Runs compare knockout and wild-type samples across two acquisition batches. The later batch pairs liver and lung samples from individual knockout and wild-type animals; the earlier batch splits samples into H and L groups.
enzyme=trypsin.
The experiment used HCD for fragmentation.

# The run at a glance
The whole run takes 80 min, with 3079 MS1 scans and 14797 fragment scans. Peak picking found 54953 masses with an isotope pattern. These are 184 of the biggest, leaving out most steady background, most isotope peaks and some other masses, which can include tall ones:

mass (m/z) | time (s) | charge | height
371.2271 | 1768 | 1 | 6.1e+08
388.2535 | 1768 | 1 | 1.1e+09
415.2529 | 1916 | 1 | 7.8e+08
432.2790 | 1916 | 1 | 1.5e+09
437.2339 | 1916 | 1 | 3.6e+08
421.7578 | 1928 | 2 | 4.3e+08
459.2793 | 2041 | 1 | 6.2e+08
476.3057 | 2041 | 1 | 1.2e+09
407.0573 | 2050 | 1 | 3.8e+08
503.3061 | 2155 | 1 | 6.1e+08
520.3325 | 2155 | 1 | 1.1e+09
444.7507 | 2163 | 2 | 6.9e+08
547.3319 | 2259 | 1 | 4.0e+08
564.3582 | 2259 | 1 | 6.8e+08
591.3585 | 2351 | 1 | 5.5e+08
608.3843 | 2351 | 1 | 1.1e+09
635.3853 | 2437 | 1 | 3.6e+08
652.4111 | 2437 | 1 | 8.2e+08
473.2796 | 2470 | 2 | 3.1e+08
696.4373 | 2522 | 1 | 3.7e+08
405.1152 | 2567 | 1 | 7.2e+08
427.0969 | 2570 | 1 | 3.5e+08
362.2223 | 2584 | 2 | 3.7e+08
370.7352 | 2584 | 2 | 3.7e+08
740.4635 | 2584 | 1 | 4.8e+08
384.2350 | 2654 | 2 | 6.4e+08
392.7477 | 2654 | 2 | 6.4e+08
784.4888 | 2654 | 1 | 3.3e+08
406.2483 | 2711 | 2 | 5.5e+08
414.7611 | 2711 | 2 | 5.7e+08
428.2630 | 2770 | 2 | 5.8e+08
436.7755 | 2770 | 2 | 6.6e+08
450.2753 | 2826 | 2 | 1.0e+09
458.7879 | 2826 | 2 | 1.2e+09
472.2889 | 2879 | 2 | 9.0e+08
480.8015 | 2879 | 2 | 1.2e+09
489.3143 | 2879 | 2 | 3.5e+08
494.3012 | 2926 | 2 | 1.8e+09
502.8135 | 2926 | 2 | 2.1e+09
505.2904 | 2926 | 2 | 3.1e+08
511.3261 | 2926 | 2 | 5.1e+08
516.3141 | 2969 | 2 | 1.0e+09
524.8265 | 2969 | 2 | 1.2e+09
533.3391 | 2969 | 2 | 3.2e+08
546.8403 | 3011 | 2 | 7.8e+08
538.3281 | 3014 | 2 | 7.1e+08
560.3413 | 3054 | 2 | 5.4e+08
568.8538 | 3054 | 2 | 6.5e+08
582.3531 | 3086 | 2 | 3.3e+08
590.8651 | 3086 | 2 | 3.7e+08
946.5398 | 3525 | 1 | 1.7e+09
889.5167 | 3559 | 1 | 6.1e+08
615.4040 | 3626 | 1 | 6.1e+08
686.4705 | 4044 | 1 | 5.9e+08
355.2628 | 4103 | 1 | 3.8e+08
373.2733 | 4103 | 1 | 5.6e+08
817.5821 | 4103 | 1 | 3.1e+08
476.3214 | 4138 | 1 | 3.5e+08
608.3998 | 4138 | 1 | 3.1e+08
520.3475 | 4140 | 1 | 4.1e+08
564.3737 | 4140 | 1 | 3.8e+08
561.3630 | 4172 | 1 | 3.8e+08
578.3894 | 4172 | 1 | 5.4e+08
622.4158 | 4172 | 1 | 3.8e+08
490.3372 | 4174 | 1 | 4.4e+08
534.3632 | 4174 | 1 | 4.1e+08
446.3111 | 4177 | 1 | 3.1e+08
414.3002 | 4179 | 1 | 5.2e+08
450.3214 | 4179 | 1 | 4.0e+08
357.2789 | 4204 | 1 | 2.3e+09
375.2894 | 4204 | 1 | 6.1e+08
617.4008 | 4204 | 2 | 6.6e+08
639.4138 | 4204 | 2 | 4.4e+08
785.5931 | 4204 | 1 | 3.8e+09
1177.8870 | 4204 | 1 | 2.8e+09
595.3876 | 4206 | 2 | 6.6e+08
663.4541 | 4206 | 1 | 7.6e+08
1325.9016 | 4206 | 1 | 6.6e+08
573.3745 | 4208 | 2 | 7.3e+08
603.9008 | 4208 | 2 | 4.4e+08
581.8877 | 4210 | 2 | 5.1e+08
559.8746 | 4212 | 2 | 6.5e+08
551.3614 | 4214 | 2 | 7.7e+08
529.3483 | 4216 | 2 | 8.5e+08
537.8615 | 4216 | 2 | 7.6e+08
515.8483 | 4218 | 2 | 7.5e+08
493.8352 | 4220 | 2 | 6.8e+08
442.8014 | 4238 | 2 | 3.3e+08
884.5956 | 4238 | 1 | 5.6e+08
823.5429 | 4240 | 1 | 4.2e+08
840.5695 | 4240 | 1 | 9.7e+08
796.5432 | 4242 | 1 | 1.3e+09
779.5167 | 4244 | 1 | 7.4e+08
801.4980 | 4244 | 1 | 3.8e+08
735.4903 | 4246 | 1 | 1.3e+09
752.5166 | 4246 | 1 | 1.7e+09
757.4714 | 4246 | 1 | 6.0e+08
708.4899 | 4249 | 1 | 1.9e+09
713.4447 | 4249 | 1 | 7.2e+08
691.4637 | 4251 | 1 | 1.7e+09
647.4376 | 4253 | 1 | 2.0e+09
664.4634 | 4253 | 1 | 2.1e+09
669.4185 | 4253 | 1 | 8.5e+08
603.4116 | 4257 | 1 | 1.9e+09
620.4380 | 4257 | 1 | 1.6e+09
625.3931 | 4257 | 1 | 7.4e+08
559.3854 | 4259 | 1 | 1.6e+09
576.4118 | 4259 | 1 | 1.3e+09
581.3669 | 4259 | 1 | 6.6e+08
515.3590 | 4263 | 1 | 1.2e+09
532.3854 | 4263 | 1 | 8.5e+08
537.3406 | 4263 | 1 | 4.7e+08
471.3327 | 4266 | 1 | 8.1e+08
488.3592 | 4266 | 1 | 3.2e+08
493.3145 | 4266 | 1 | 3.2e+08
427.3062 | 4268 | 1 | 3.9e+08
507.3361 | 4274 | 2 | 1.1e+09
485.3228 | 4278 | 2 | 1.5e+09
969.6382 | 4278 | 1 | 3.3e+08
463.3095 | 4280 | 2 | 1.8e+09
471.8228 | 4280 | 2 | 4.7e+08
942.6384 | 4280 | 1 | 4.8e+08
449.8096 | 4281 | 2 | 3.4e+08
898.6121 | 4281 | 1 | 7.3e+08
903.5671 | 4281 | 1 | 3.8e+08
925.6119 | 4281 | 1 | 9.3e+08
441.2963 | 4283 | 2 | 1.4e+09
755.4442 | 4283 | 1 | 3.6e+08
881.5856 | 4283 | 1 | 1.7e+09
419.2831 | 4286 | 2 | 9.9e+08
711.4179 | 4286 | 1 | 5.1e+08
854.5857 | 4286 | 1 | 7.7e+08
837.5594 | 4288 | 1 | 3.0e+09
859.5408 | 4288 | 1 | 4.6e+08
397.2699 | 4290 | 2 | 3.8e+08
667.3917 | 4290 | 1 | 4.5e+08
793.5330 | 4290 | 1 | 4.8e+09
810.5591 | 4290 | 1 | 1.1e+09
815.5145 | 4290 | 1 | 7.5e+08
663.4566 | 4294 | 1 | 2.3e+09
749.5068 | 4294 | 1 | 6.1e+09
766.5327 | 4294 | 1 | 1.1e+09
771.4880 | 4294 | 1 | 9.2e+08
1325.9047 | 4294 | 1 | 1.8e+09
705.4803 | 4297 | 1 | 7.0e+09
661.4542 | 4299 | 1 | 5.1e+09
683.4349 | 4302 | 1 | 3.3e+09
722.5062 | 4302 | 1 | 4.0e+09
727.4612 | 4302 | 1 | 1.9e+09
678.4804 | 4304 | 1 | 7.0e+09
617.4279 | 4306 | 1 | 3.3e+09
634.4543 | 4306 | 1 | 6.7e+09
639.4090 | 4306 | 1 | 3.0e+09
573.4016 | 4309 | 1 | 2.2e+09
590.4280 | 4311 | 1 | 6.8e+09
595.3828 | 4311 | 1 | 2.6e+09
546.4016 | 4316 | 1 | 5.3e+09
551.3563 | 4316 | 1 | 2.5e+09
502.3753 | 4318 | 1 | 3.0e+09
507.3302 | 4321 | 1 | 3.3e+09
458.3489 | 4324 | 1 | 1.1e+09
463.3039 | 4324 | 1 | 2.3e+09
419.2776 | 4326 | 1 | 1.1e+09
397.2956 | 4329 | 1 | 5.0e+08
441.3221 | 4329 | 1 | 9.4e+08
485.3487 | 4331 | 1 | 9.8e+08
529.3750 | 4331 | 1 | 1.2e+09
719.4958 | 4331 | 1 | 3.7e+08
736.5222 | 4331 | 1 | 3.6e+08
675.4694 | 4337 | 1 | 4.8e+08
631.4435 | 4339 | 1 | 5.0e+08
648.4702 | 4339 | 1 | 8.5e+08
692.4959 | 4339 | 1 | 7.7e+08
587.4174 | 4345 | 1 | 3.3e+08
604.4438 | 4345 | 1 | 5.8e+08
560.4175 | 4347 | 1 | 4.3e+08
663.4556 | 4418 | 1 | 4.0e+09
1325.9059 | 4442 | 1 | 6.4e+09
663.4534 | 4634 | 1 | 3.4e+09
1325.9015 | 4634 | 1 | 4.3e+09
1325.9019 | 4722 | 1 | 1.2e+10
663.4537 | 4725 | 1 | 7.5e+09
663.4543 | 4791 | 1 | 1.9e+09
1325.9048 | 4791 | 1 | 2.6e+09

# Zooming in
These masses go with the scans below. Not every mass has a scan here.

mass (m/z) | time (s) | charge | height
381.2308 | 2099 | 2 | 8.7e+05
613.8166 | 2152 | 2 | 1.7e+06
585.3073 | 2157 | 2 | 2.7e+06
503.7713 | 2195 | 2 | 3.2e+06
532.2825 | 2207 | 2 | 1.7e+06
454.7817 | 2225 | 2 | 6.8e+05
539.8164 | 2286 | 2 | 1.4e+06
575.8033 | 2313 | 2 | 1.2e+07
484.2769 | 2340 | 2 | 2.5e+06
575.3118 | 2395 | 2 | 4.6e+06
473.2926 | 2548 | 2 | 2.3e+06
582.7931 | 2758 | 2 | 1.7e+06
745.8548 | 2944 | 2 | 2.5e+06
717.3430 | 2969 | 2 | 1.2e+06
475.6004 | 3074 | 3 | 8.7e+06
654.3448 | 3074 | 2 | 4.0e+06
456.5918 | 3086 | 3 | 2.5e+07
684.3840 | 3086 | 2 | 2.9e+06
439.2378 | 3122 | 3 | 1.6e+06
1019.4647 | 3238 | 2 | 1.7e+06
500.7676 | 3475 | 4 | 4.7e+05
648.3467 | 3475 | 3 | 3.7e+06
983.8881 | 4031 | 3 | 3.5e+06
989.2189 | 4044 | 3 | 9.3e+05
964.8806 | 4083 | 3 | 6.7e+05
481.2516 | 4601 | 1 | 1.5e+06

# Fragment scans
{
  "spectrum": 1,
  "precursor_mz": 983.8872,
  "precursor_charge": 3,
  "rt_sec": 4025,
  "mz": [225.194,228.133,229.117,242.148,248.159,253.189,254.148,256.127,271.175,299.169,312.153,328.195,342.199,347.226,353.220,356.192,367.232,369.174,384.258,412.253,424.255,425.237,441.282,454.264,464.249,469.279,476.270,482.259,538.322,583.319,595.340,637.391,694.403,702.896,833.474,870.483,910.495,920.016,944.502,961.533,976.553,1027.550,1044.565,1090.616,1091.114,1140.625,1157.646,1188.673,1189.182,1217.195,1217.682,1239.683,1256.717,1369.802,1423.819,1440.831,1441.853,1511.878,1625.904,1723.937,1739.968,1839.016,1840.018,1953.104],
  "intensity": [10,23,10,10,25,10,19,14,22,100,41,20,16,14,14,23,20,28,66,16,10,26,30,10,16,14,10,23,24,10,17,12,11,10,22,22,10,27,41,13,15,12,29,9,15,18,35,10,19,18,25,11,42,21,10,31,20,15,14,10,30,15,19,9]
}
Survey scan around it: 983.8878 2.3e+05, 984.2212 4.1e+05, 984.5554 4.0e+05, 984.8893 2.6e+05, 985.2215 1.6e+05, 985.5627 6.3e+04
Peak annotations:
248.159 y2
347.226 y3
476.270 y4
833.474 y7
961.533 y8
242.148 b2
299.169 b3
356.192 b4
469.279 b5
944.502 y8-NH3
271.175 a3
328.195 a4
441.282 a5
228.133 LGG internal
254.148 GPV internal
312.153 PVD internal
342.199 DLL internal
367.232 IGPV internal
369.174 GPVD internal
425.237 PVDL internal
538.322 PVDLL internal
637.391 PVDLLV internal
Possible peptides:
- (cam)-ALGGIGPVDLLVNNAALVIMQPFLEVTK, probability 0.30

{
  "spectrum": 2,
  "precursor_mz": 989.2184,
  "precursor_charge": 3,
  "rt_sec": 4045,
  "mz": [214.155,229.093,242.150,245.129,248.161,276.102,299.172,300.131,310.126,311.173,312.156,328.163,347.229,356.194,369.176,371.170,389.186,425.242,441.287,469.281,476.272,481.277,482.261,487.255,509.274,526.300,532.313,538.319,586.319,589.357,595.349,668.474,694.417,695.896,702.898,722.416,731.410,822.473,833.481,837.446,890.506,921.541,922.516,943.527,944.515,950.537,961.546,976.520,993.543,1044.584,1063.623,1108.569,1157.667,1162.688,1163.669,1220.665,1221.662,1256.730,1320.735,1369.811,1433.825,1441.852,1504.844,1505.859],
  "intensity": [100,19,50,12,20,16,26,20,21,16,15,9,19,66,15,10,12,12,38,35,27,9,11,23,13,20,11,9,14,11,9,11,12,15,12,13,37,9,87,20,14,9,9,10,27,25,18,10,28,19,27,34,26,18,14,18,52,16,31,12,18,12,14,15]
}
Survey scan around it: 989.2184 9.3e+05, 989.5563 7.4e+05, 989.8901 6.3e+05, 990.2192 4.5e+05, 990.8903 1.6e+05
Peak annotations:
248.161 y2
347.229 y3
476.272 y4
589.357 y5
833.481 y7
961.546 y8
481.277 y8++
1108.569 y9
1221.662 y10
1320.735 y11
1433.825 y12
1504.844 y13
1220.665 y22++
242.150 b2
299.172 b3
356.194 b4
469.281 b5
526.300 b6
722.416 b8
837.446 b9
950.537 b10
1063.623 b11
1162.688 b12
943.527 y8-H2O
944.515 y8-NH3
1157.667 y10-CH4SO
1256.730 y11-CH4SO
1369.811 y12-CH4SO
214.155 a2
229.093 NN internal
245.129 PF internal
276.102 M(ox)Q internal
300.131 NNA internal
312.156 PVD internal
328.163 VNN internal
369.176 GPVD internal
371.170 NNAA internal
389.186 IM(ox)Q internal
425.242 PVDL internal
487.255 PFLE internal
1505.859 y13 M+1
Possible peptides:
- (cam)-ALGGIGPVDLLVNNAALVIM(ox)QPFLEVTK, probability 0.70

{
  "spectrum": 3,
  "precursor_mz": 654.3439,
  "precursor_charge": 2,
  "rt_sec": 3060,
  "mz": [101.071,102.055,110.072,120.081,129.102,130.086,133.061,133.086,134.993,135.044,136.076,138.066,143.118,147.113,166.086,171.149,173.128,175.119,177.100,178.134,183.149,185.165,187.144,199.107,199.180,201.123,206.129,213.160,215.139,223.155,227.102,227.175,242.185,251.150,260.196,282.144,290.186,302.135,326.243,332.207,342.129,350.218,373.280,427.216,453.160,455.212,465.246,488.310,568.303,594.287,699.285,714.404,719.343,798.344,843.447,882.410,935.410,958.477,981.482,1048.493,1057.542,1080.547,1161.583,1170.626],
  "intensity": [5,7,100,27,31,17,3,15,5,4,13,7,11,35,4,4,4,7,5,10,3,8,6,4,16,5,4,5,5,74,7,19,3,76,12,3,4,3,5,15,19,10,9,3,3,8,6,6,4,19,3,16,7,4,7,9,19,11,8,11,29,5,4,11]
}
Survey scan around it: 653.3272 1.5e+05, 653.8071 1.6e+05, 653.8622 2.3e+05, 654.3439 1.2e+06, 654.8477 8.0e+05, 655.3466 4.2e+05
Peak annotations:
147.113 y1
260.196 y2
488.310 y4
981.482 y8
1080.547 y9
1048.493 b9
1161.583 b10
129.102 y1-H2O
130.086 y1-NH3
242.185 y2-H2O
101.071 a1
102.055 imm E
136.076 imm Y
Possible peptides:
- QVVD(cam)SAYEVIK, probability 0.35

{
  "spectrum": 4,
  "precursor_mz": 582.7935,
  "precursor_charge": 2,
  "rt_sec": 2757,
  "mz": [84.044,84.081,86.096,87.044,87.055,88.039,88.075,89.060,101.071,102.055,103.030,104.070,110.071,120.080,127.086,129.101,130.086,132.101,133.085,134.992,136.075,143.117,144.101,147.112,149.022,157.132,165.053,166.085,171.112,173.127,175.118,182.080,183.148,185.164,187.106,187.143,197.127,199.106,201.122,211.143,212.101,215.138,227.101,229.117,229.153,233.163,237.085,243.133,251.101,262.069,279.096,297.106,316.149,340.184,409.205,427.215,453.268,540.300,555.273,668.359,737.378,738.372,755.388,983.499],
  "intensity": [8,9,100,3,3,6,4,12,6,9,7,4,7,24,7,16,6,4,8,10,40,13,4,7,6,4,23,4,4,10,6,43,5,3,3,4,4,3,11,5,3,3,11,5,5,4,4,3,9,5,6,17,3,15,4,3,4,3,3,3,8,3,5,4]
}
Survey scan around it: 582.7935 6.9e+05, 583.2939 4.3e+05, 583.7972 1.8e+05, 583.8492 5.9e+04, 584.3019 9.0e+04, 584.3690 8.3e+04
Peak annotations:
182.080 y1
297.106 y2
211.143 b2
340.184 b3
453.268 b4
540.300 b5
668.359 b6
755.388 b7
983.499 b9
279.096 y2-H2O
737.378 b7-H2O
183.148 a2
173.127 LS-CO internal
199.106 PE-CO internal
201.122 LS internal
215.138 EL-CO internal
227.101 PE internal
229.117 LD internal
243.133 EL internal
316.149 SLD internal
427.215 PELS internal
555.273 PELSQ internal
84.044 imm E-H2O
86.096 imm L/I
88.039 imm D
101.071 imm Q
102.055 imm E
136.075 imm Y
Possible peptides:
- IPELSQSLDY, probability 0.99

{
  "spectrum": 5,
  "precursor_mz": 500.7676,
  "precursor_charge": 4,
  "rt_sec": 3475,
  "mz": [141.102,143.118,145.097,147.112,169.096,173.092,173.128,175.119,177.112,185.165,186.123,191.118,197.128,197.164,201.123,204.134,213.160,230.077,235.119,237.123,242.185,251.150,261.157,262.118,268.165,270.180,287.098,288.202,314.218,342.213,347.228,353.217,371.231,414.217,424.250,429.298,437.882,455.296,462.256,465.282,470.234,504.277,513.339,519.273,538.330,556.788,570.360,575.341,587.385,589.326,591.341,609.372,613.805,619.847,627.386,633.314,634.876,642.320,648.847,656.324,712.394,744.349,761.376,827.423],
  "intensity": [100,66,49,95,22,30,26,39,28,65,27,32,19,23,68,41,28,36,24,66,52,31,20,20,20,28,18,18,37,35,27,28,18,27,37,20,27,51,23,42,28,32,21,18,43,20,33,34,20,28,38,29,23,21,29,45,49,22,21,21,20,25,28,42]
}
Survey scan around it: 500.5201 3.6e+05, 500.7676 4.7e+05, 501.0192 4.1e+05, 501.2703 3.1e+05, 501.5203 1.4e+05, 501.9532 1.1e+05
Peak annotations:
147.112 y1
347.228 y3
462.256 y4
575.341 y5
712.394 y6
642.320 y11++
186.123 b1
570.360 b5
827.423 b14++
242.185 y2-H2O
519.273 y9-NH3++
633.314 y11-H2O++
268.165 b2-NH3
Possible peptides:
- (cam)-KVITAFNDDLNHLDSLK, probability 0.35

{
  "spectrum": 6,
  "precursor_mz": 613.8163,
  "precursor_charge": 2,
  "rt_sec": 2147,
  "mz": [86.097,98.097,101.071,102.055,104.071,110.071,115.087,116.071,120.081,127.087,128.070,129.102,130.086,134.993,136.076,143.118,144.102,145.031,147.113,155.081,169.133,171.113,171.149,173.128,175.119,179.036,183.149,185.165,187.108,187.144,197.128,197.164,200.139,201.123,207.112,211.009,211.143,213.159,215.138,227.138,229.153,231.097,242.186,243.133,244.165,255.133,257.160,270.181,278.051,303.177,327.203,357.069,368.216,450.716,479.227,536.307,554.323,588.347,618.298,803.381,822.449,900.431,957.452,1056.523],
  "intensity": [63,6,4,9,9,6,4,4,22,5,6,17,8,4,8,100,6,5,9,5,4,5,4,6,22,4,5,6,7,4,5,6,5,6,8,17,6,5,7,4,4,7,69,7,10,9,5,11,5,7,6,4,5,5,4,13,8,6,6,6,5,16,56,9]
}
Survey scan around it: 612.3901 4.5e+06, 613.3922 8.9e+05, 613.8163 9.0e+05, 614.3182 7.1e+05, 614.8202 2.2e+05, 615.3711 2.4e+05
Peak annotations:
175.119 y1
303.177 y3
618.298 y5
803.381 y7
900.431 y8
450.716 y8++
957.452 y9
479.227 y9++
1056.523 y10
171.113 b1
270.181 b2
327.203 b3
143.118 a1
242.186 a2
127.087 GP-CO internal
155.081 GP internal
86.097 imm L/I
101.071 imm Q
102.055 imm E
Possible peptides:
- (cam)-LVGPGQWEGAR, probability 0.85

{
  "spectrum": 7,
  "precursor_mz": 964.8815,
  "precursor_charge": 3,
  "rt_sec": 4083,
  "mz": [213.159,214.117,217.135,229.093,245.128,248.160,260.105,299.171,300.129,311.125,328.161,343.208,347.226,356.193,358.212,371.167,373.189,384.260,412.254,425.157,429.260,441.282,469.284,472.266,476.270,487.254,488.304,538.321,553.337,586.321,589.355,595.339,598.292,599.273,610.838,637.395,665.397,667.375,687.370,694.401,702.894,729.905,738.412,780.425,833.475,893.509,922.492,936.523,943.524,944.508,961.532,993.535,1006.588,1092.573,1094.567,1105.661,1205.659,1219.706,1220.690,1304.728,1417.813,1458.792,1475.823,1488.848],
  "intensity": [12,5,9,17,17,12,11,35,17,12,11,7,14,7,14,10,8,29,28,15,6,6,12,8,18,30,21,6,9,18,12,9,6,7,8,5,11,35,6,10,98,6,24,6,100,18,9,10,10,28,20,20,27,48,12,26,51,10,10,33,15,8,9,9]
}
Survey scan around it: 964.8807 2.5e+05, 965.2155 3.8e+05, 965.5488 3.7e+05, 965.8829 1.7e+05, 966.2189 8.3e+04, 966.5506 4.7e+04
Peak annotations:
248.160 y2
347.226 y3
476.270 y4
589.355 y5
833.475 y7
961.532 y8
1092.573 y9
1205.659 y10
1304.728 y11
1417.813 y12
1488.848 y13
299.171 b4
412.254 b5
665.397 b8
780.425 b9
893.509 b10
1006.588 b11
1105.661 b12
1219.706 b13
1475.823 b16
943.524 y8-H2O
944.508 y8-NH3
472.266 y8-H2O++
1458.792 b16-NH3
384.260 a5
213.159 LV internal
214.117 VN internal
217.135 PF-CO internal
229.093 NN internal
245.128 PF internal
260.105 MQ internal
300.129 NNA internal
328.161 VNN internal
358.212 PFL internal
371.167 NNAA internal
373.189 IMQ internal
487.254 PFLE internal
538.321 PVDLL internal
586.321 PFLEV internal
637.395 PVDLLV internal
687.370 PFLEVT internal
Possible peptides:
- ALGGIGPVDLLVNNAALVIMQPFLEVTK, probability 0.99

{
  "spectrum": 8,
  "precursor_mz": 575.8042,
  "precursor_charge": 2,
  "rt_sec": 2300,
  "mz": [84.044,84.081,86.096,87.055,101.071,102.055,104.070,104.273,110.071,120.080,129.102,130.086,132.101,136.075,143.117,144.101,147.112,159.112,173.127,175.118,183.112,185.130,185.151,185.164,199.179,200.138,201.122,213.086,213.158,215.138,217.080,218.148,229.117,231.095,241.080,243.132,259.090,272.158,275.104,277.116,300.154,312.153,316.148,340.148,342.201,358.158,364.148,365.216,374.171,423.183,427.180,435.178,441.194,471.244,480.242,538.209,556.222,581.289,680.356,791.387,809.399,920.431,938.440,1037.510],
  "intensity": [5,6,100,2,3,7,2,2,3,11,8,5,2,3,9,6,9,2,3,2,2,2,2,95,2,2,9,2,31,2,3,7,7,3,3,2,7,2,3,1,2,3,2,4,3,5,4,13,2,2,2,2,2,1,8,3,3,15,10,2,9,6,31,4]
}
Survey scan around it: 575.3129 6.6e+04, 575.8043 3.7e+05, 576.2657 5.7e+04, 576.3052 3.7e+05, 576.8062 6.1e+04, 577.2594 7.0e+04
Peak annotations:
147.112 y1
218.148 y2
365.216 y3
480.242 y4
581.289 y5
680.356 y6
809.399 y7
938.440 y8
1037.510 y9
213.158 b2
342.201 b3
471.244 b4
129.102 y1-H2O
130.086 y1-NH3
200.138 y2-H2O
201.122 y2-NH3
791.387 y7-H2O
920.431 y8-H2O
185.164 a2
217.080 TD internal
229.117 VQ(deam) internal
231.095 Q(deam)E-CO internal
241.080 Q(deam)E-H2O internal
259.090 Q(deam)E internal
316.148 VTD internal
340.148 VQ(deam)E-H2O internal
358.158 VQ(deam)E internal
364.148 TDF internal
84.044 imm E-H2O
84.081 imm K-NH3
86.096 imm L/I
102.055 imm E
120.080 imm F
Possible peptides:
- LVQ(deam)EVTDFAK, probability 0.99

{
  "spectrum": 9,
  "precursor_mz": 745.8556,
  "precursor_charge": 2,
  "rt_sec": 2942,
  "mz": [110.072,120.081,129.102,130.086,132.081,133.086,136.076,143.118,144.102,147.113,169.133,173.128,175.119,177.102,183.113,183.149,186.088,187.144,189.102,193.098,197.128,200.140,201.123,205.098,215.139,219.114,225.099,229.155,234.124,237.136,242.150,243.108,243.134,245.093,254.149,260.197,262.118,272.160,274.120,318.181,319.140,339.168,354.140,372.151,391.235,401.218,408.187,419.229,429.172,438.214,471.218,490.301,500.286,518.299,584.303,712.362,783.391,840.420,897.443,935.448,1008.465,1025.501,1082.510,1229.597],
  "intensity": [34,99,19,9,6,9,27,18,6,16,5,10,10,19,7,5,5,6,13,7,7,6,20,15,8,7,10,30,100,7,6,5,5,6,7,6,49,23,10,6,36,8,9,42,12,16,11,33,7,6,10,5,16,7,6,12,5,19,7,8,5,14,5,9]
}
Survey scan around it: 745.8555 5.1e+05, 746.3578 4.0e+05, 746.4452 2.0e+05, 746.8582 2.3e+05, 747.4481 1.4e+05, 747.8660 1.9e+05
Peak annotations: -
Possible peptides: unassigned

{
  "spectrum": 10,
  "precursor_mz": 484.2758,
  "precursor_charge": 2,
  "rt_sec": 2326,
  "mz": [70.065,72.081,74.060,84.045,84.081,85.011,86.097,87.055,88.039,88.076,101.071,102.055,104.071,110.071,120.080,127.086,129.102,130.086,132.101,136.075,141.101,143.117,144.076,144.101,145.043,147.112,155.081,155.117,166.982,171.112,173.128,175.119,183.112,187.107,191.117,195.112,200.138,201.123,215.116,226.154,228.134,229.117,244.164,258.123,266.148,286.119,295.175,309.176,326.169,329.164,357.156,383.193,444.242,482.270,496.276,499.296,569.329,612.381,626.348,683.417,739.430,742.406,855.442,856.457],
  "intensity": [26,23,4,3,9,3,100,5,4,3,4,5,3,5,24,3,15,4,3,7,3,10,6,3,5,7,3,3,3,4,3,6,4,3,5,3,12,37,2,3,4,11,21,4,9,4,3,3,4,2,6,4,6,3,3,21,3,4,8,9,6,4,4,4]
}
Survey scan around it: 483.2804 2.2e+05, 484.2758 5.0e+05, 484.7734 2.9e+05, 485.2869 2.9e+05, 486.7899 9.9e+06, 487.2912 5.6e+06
Peak annotations:
147.112 y1
244.164 y2
569.329 y5
626.348 y6
739.430 y7
229.117 b2
496.276 b5
129.102 y1-H2O
130.086 y1-NH3
226.154 y2-H2O
88.039 a1
201.123 a2
127.086 GP-CO internal
143.117 IG-CO internal
155.081 GP internal
171.112 IG internal
326.169 PLD internal
383.193 GPLD internal
70.065 imm P
84.081 imm K-NH3
86.097 imm L/I
Possible peptides:
- DIIGPLDPK, probability 0.85

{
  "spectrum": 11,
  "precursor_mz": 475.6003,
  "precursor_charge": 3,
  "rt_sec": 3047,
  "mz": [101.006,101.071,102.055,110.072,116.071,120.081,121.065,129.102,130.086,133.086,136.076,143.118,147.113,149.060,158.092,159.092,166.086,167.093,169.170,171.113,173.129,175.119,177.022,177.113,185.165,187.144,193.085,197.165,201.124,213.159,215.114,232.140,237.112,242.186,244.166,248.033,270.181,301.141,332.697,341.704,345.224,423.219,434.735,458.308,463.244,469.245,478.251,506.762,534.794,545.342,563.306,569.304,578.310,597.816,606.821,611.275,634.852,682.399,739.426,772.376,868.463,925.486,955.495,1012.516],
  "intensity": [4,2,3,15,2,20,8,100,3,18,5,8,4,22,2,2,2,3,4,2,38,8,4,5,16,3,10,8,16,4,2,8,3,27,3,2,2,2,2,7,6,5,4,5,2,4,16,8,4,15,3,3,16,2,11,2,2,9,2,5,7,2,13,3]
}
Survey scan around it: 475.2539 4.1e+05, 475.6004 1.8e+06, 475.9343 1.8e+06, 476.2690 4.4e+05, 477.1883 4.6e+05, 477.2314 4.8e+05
Peak annotations:
175.119 y1
232.140 y2
345.224 y3
458.308 y4
545.342 y5
682.399 y6
341.704 y6++
868.463 y8
434.735 y8++
955.495 y9
478.251 y9++
534.794 y10++
578.310 y11++
634.852 y12++
270.181 b2
158.092 y1-NH3
215.114 y2-NH3
332.697 y6-H2O++
469.245 y9-H2O++
569.304 y11-H2O++
129.102 a1
242.186 a2
143.118 IG-CO internal
171.113 IG internal
173.129 IS-CO internal
201.124 IS internal
102.055 imm E
110.072 imm H
Possible peptides:
- (cam)-VISLSGEHSIIGR, probability 0.75

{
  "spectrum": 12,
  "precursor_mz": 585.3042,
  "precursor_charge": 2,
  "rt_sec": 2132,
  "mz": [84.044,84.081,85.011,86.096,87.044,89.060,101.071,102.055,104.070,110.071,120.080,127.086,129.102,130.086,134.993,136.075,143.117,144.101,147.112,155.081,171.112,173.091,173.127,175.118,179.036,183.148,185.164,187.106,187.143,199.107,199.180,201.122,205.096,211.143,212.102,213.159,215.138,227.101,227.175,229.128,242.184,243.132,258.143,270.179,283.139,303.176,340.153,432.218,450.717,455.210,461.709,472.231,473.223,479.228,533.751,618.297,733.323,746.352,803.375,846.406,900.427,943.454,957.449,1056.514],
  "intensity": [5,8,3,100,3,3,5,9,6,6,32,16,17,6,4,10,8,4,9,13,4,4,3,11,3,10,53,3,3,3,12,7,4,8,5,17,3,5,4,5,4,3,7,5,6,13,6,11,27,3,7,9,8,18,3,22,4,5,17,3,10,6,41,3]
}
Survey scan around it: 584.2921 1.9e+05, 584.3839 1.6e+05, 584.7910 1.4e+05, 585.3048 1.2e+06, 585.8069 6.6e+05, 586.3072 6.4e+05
Compared with scan 6, the neutral mass is about 57.02 Da lighter. Recurring here: that scan's y3, y5, y7, y8, y8++, y9, y9++ and y10. Shifted by that mass: scan 6's b2 to 213.159, b3 to 270.179.
Peak annotations:
175.118 y1
303.176 y3
432.218 y4
618.297 y5
746.352 y6
803.375 y7
900.427 y8
450.717 y8++
957.449 y9
479.228 y9++
1056.514 y10
213.159 b2
270.179 b3
229.128 y2-NH3
185.164 a2
242.184 a3
127.086 GP-CO internal
155.081 GP internal
212.102 GPG internal
283.139 PGQ internal
84.044 imm E-H2O
86.096 imm L/I
101.071 imm Q
102.055 imm E
Possible peptides:
- LVGPGQWEGAR, probability 0.99

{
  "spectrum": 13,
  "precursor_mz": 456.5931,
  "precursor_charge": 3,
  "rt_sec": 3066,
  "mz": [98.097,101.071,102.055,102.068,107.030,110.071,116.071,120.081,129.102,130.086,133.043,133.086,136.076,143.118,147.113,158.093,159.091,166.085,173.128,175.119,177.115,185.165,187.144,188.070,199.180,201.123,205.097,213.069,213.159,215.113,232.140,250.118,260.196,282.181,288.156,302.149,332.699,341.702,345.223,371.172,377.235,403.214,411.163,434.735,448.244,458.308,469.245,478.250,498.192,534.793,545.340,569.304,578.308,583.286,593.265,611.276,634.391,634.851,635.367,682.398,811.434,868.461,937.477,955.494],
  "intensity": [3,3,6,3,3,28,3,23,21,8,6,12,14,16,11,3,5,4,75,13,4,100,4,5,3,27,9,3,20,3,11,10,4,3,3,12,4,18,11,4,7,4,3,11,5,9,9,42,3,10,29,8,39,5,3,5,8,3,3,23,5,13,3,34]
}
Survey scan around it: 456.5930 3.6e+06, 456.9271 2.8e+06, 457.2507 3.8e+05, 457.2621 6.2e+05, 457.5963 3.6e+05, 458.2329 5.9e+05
Peak annotations:
175.119 y1
232.140 y2
345.223 y3
458.308 y4
545.340 y5
682.398 y6
341.702 y6++
811.434 y7
868.461 y8
434.735 y8++
955.494 y9
478.250 y9++
534.793 y10++
578.308 y11++
634.851 y12++
213.159 b2
158.093 y1-NH3
215.113 y2-NH3
332.699 y6-H2O++
937.477 y9-H2O
469.245 y9-H2O++
569.304 y11-H2O++
282.181 b3-H2O
403.214 b8-H2O++
185.165 a2
173.128 IS-CO internal
201.123 IS internal
288.156 SLS internal
411.163 SGEH internal
102.055 imm E
110.071 imm H
Possible peptides:
- VISLSGEHSIIGR, probability 0.99

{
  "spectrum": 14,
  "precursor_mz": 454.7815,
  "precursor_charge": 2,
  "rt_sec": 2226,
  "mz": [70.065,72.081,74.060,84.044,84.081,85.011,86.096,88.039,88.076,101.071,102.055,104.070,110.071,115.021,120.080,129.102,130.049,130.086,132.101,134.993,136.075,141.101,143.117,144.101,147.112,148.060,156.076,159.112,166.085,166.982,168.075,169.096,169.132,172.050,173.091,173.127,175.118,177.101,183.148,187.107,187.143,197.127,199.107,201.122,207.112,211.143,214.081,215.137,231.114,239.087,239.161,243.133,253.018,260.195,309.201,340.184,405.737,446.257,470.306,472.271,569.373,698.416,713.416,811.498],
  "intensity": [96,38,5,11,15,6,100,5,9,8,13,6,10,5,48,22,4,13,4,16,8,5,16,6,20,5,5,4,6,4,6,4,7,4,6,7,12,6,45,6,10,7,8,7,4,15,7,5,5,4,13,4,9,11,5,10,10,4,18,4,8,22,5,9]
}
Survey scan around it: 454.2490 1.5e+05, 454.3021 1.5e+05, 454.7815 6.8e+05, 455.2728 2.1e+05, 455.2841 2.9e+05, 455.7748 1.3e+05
Peak annotations:
175.118 y1
470.306 y4
569.373 y5
698.416 y6
811.498 y7
211.143 b2
340.184 b3
183.148 a2
169.132 VP-CO internal
197.127 VP internal
215.137 IE-CO internal
243.133 IE internal
70.065 imm P
72.081 imm V
84.044 imm E-H2O
86.096 imm L/I
102.055 imm E
Possible peptides:
- PIEVPVVR, probability 0.70

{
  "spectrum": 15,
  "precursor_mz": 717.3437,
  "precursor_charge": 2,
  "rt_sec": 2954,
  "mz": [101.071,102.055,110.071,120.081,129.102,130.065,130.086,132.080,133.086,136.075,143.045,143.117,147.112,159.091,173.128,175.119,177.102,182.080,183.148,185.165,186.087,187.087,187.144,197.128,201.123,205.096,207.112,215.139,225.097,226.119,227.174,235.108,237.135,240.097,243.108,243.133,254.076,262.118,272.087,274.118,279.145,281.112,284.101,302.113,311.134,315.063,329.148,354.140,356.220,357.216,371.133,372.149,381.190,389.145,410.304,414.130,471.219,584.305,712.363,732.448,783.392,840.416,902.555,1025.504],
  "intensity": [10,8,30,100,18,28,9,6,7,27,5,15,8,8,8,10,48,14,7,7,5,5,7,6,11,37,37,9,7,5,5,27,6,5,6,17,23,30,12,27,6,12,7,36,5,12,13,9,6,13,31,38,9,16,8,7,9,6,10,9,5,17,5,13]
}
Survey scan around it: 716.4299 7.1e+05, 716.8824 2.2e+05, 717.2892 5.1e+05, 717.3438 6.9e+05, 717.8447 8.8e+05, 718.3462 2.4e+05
Peak annotations:
372.149 y3
471.219 y4
584.305 y5
712.363 y7
783.392 y8
840.416 y9
1025.504 y11
205.096 b2
262.118 b3
354.140 y3-H2O
187.087 b2-H2O
177.102 a2
186.087 GAG internal
243.108 GQG internal
101.071 imm Q
102.055 imm E
110.071 imm H
120.081 imm F
Possible peptides:
- GFGFGQGAGALVHSE, probability 0.99

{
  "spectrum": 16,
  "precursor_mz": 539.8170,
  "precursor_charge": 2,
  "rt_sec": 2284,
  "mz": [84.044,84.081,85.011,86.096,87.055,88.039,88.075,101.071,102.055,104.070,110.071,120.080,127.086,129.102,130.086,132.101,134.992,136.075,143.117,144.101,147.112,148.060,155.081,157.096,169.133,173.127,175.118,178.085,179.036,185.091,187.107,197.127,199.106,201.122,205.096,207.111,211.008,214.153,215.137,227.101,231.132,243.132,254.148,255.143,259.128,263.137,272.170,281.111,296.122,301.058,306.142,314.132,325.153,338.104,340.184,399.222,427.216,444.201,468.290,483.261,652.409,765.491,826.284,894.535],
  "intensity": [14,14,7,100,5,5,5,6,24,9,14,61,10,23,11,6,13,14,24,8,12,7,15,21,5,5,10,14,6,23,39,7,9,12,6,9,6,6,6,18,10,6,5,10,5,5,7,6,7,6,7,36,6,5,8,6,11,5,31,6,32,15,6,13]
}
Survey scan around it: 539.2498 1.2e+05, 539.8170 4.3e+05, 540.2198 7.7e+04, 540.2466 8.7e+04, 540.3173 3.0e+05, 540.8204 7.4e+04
Peak annotations:
175.118 y1
272.170 y2
468.290 y4
652.409 y6
765.491 y7
894.535 y8
185.091 b2
314.132 b3
427.216 b4
255.143 y2-NH3
296.122 b3-H2O
157.096 a2
399.222 a4
340.184 PEL internal
84.044 imm E-H2O
86.096 imm L/I
102.055 imm E
Possible peptides:
- SPELLAPVPR, probability 0.99

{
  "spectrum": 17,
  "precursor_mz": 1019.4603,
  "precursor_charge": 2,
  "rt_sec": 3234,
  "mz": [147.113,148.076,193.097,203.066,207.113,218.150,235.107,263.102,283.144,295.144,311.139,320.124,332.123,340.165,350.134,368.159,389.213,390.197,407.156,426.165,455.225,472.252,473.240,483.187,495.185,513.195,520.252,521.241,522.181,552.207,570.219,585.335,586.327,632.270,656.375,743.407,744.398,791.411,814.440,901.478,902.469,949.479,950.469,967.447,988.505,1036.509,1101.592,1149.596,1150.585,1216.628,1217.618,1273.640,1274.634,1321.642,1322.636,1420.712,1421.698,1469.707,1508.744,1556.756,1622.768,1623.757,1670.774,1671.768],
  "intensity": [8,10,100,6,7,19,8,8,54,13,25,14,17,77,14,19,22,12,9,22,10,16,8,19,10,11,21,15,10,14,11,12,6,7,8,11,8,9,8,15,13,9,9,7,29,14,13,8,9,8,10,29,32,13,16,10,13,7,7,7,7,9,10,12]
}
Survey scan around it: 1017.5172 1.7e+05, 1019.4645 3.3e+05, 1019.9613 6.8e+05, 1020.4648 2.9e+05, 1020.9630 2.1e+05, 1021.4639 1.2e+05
Peak annotations:
147.113 y1
218.150 y2
389.213 y4
520.252 y5
791.411 y8
949.479 y10
1036.509 y11
1149.596 y12
1321.642 y14
1670.774 y17
368.159 b2
483.187 b3
570.219 b4
552.207 b4-H2O
193.097 a1
340.165 a2
320.124 FGD internal
332.123 FDS-H2O internal
350.134 FDS internal
407.156 DSFG internal
1322.636 y14 M+1
1671.768 y17 M+1
Possible peptides:
- (cam)-YFDSFGDLSSASAIMGNAK, probability 0.65

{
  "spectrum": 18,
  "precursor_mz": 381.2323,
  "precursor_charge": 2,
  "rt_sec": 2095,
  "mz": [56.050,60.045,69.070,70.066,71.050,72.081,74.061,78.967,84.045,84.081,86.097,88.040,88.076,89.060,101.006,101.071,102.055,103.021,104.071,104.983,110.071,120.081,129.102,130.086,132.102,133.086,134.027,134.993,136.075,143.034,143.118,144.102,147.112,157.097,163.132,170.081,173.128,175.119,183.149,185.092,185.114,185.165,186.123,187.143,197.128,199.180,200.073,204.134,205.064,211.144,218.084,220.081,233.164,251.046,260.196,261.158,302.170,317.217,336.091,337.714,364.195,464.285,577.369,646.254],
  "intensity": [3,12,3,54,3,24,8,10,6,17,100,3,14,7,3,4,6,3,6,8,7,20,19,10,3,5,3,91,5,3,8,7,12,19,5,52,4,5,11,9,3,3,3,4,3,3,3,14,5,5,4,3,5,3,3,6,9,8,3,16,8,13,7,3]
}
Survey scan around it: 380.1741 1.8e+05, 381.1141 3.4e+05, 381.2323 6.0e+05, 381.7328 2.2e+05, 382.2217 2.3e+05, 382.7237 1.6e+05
Peak annotations:
147.112 y1
204.134 y2
317.217 y3
464.285 y4
577.369 y5
337.714 y6++
185.092 b2
129.102 y1-H2O
130.086 y1-NH3
186.123 y2-H2O
60.045 a1
157.097 a2
183.149 PI-CO internal
211.144 PI internal
233.164 IF-CO internal
261.158 IF internal
70.066 imm P
84.081 imm K-NH3
86.097 imm L/I
120.081 imm F
Possible peptides:
- SPIFLGK, probability 0.99

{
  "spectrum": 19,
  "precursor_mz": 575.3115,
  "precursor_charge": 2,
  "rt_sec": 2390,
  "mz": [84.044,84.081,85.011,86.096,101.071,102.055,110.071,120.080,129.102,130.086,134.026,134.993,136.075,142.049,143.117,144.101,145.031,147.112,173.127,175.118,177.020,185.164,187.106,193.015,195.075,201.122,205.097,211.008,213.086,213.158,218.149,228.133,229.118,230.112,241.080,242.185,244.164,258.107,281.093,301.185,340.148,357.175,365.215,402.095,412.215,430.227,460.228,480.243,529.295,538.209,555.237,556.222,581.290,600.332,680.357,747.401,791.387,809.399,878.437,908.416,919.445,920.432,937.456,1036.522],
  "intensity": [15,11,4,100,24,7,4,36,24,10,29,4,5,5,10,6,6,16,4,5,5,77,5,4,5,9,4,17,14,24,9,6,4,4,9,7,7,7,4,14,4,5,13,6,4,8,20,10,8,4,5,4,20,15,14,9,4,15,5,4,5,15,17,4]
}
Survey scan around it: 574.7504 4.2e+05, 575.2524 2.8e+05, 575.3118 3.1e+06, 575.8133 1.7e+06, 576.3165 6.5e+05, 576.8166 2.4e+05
Against scan 8, the neutral mass is about 0.99 Da lighter. Recurring here: that scan's b2, y1, y2, y3, y4, y5, y6 and y7. Shifted by that mass: scan 8's y8 to 937.456, y9 to 1036.522.
Peak annotations:
147.112 y1
218.149 y2
365.215 y3
480.243 y4
581.290 y5
680.357 y6
809.399 y7
937.456 y8
1036.522 y9
213.158 b2
129.102 y1-H2O
130.086 y1-NH3
201.122 y2-NH3
791.387 y7-H2O
919.445 y8-H2O
920.432 y8-NH3
460.228 y8-H2O++
185.164 a2
228.133 VQ internal
229.118 EV internal
230.112 QE-CO internal
258.107 QE internal
357.175 VQE internal
84.044 imm E-H2O
84.081 imm K-NH3
86.096 imm L/I
101.071 imm Q
102.055 imm E
120.080 imm F
Possible peptides:
- LVQEVTDFAK, probability 0.99

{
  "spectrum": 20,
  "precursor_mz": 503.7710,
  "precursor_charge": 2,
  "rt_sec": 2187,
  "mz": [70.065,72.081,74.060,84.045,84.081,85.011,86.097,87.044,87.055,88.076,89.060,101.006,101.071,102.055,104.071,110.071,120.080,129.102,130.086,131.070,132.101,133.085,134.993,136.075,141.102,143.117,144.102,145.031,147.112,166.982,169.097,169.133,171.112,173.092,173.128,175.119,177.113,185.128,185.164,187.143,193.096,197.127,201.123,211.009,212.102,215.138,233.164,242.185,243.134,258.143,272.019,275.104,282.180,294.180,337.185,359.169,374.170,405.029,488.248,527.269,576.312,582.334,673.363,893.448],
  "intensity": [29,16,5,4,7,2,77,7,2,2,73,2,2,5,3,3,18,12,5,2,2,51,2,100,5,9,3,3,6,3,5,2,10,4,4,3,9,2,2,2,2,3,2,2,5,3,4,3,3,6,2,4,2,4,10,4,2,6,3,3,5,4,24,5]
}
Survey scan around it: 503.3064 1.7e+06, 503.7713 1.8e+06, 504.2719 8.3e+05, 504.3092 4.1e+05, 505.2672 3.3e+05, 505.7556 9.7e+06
Peak annotations:
147.112 y1
294.180 y2
576.312 y5
673.363 y6
337.185 y6++
893.448 y8
171.112 b2
129.102 y1-H2O
130.086 y1-NH3
488.248 y4-NH3
143.117 a2
141.102 PA-CO internal
169.097 PA internal
212.102 PN internal
359.169 PNF internal
70.065 imm P
84.081 imm K-NH3
86.097 imm L/I
87.055 imm N
120.080 imm F
136.075 imm Y
Possible peptides:
- IGYPAPNFK, probability 0.99

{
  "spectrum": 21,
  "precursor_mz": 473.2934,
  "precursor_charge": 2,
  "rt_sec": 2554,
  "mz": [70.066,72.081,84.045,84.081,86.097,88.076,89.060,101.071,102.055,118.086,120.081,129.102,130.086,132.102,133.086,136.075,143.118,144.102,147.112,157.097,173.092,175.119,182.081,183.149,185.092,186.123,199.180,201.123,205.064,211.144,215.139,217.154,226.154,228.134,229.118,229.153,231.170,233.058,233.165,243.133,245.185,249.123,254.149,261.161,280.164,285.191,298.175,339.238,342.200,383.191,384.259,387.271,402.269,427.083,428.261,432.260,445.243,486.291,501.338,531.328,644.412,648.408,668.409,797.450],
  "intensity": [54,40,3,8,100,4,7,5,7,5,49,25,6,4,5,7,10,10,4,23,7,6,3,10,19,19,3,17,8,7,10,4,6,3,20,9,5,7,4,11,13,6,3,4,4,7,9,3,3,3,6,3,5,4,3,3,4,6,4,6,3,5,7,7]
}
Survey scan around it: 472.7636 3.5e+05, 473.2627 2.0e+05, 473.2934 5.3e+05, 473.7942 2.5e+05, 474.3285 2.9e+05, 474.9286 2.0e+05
Peak annotations:
118.086 y1
217.154 y2
402.269 y4
501.338 y5
648.408 y6
185.092 b2
298.175 b3
445.243 b4
384.259 y4-H2O
280.164 b3-H2O
157.097 a2
183.149 PL-CO internal
186.123 GK internal
211.144 PL internal
233.165 LF-CO internal
261.161 LF internal
285.191 VGK internal
432.260 FVGK internal
70.066 imm P
72.081 imm V
84.081 imm K-NH3
86.097 imm L/I
120.081 imm F
Possible peptides:
- SPLFVGKVV, probability 0.40
- SPIFVGKVV, probability 0.40

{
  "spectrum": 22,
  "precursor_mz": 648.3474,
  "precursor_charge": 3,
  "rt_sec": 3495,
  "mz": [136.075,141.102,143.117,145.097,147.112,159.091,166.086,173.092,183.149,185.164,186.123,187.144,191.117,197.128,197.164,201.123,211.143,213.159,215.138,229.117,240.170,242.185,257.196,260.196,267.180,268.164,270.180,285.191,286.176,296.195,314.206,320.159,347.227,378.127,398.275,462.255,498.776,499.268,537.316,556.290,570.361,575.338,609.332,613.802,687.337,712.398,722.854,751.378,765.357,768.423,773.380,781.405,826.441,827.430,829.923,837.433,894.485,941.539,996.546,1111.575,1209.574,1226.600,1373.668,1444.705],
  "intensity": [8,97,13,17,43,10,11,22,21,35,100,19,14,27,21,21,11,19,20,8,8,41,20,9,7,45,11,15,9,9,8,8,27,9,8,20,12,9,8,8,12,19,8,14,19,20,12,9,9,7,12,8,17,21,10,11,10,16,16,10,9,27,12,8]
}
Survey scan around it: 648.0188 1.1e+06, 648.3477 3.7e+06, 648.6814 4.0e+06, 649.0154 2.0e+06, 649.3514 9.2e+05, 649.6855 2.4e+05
Peak annotations:
147.112 y1
260.196 y2
347.227 y3
462.255 y4
575.338 y5
712.398 y6
826.441 y7
242.185 y2-H2O
211.143 b2-NH3
Possible peptides:
- KVITAFNDDLNHLDSLK, probability 0.99

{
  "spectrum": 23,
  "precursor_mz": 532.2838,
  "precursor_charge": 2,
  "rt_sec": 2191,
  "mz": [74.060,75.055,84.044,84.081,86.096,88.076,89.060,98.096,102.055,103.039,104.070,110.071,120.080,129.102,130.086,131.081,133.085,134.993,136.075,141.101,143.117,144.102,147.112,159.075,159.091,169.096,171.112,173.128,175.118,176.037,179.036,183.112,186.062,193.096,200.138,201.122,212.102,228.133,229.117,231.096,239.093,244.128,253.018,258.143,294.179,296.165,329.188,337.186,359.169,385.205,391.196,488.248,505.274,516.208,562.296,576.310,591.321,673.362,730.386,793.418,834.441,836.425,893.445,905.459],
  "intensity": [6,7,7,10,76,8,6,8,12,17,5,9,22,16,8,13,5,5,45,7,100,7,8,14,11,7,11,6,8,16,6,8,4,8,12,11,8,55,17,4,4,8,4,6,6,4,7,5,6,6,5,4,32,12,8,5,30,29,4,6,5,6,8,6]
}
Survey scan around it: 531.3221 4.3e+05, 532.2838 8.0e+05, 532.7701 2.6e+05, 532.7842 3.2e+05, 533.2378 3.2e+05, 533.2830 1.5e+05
Against scan 20, the neutral mass is about 57.03 Da heavier. Recurring here: scan 20's y1, y2, y5, y6, y6++ and y8. Shifted by that mass: scan 20's b2 to 228.133.
Peak annotations:
147.112 y1
294.179 y2
505.274 y4
576.310 y5
673.362 y6
337.186 y6++
836.425 y7
893.445 y8
171.112 b1
228.133 b2
391.196 b3
488.248 b4
129.102 y1-H2O
130.086 y1-NH3
143.117 a1
200.138 a2
141.101 PA-CO internal
169.096 PA internal
212.102 PN internal
359.169 PNF internal
84.081 imm K-NH3
86.096 imm L/I
120.080 imm F
136.075 imm Y
Possible peptides:
- (cam)-IGYPAPNFK, probability 0.85

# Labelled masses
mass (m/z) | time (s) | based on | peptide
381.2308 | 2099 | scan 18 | SPIFLGK
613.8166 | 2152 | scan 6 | (cam)-LVGPGQWEGAR
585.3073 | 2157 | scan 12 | LVGPGQWEGAR
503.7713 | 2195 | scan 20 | IGYPAPNFK
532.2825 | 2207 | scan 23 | (cam)-IGYPAPNFK
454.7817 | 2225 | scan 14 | PIEVPVVR (uncertain)
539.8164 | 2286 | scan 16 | SPELLAPVPR
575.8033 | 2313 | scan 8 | LVQ(deam)EVTDFAK
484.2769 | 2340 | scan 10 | DIIGPLDPK
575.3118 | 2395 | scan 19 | LVQEVTDFAK
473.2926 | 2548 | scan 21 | SPLFVGKVV (only a guess)
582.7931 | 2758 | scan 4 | IPELSQSLDY
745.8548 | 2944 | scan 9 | unassigned
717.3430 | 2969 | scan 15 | GFGFGQGAGALVHSE
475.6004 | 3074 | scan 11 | (cam)-VISLSGEHSIIGR (uncertain)
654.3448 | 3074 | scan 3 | QVVD(cam)SAYEVIK (only a guess)
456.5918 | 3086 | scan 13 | VISLSGEHSIIGR
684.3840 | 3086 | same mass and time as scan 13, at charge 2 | VISLSGEHSIIGR
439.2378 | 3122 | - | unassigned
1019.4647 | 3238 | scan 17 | (cam)-YFDSFGDLSSASAIMGNAK (uncertain)
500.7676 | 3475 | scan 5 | (cam)-KVITAFNDDLNHLDSLK (only a guess)
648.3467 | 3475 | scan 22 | KVITAFNDDLNHLDSLK
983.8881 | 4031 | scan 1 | (cam)-ALGGIGPVDLLVNNAALVIMQPFLEVTK (only a guess)
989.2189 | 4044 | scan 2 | (cam)-ALGGIGPVDLLVNNAALVIM(ox)QPFLEVTK (uncertain)
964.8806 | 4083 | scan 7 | ALGGIGPVDLLVNNAALVIMQPFLEVTK
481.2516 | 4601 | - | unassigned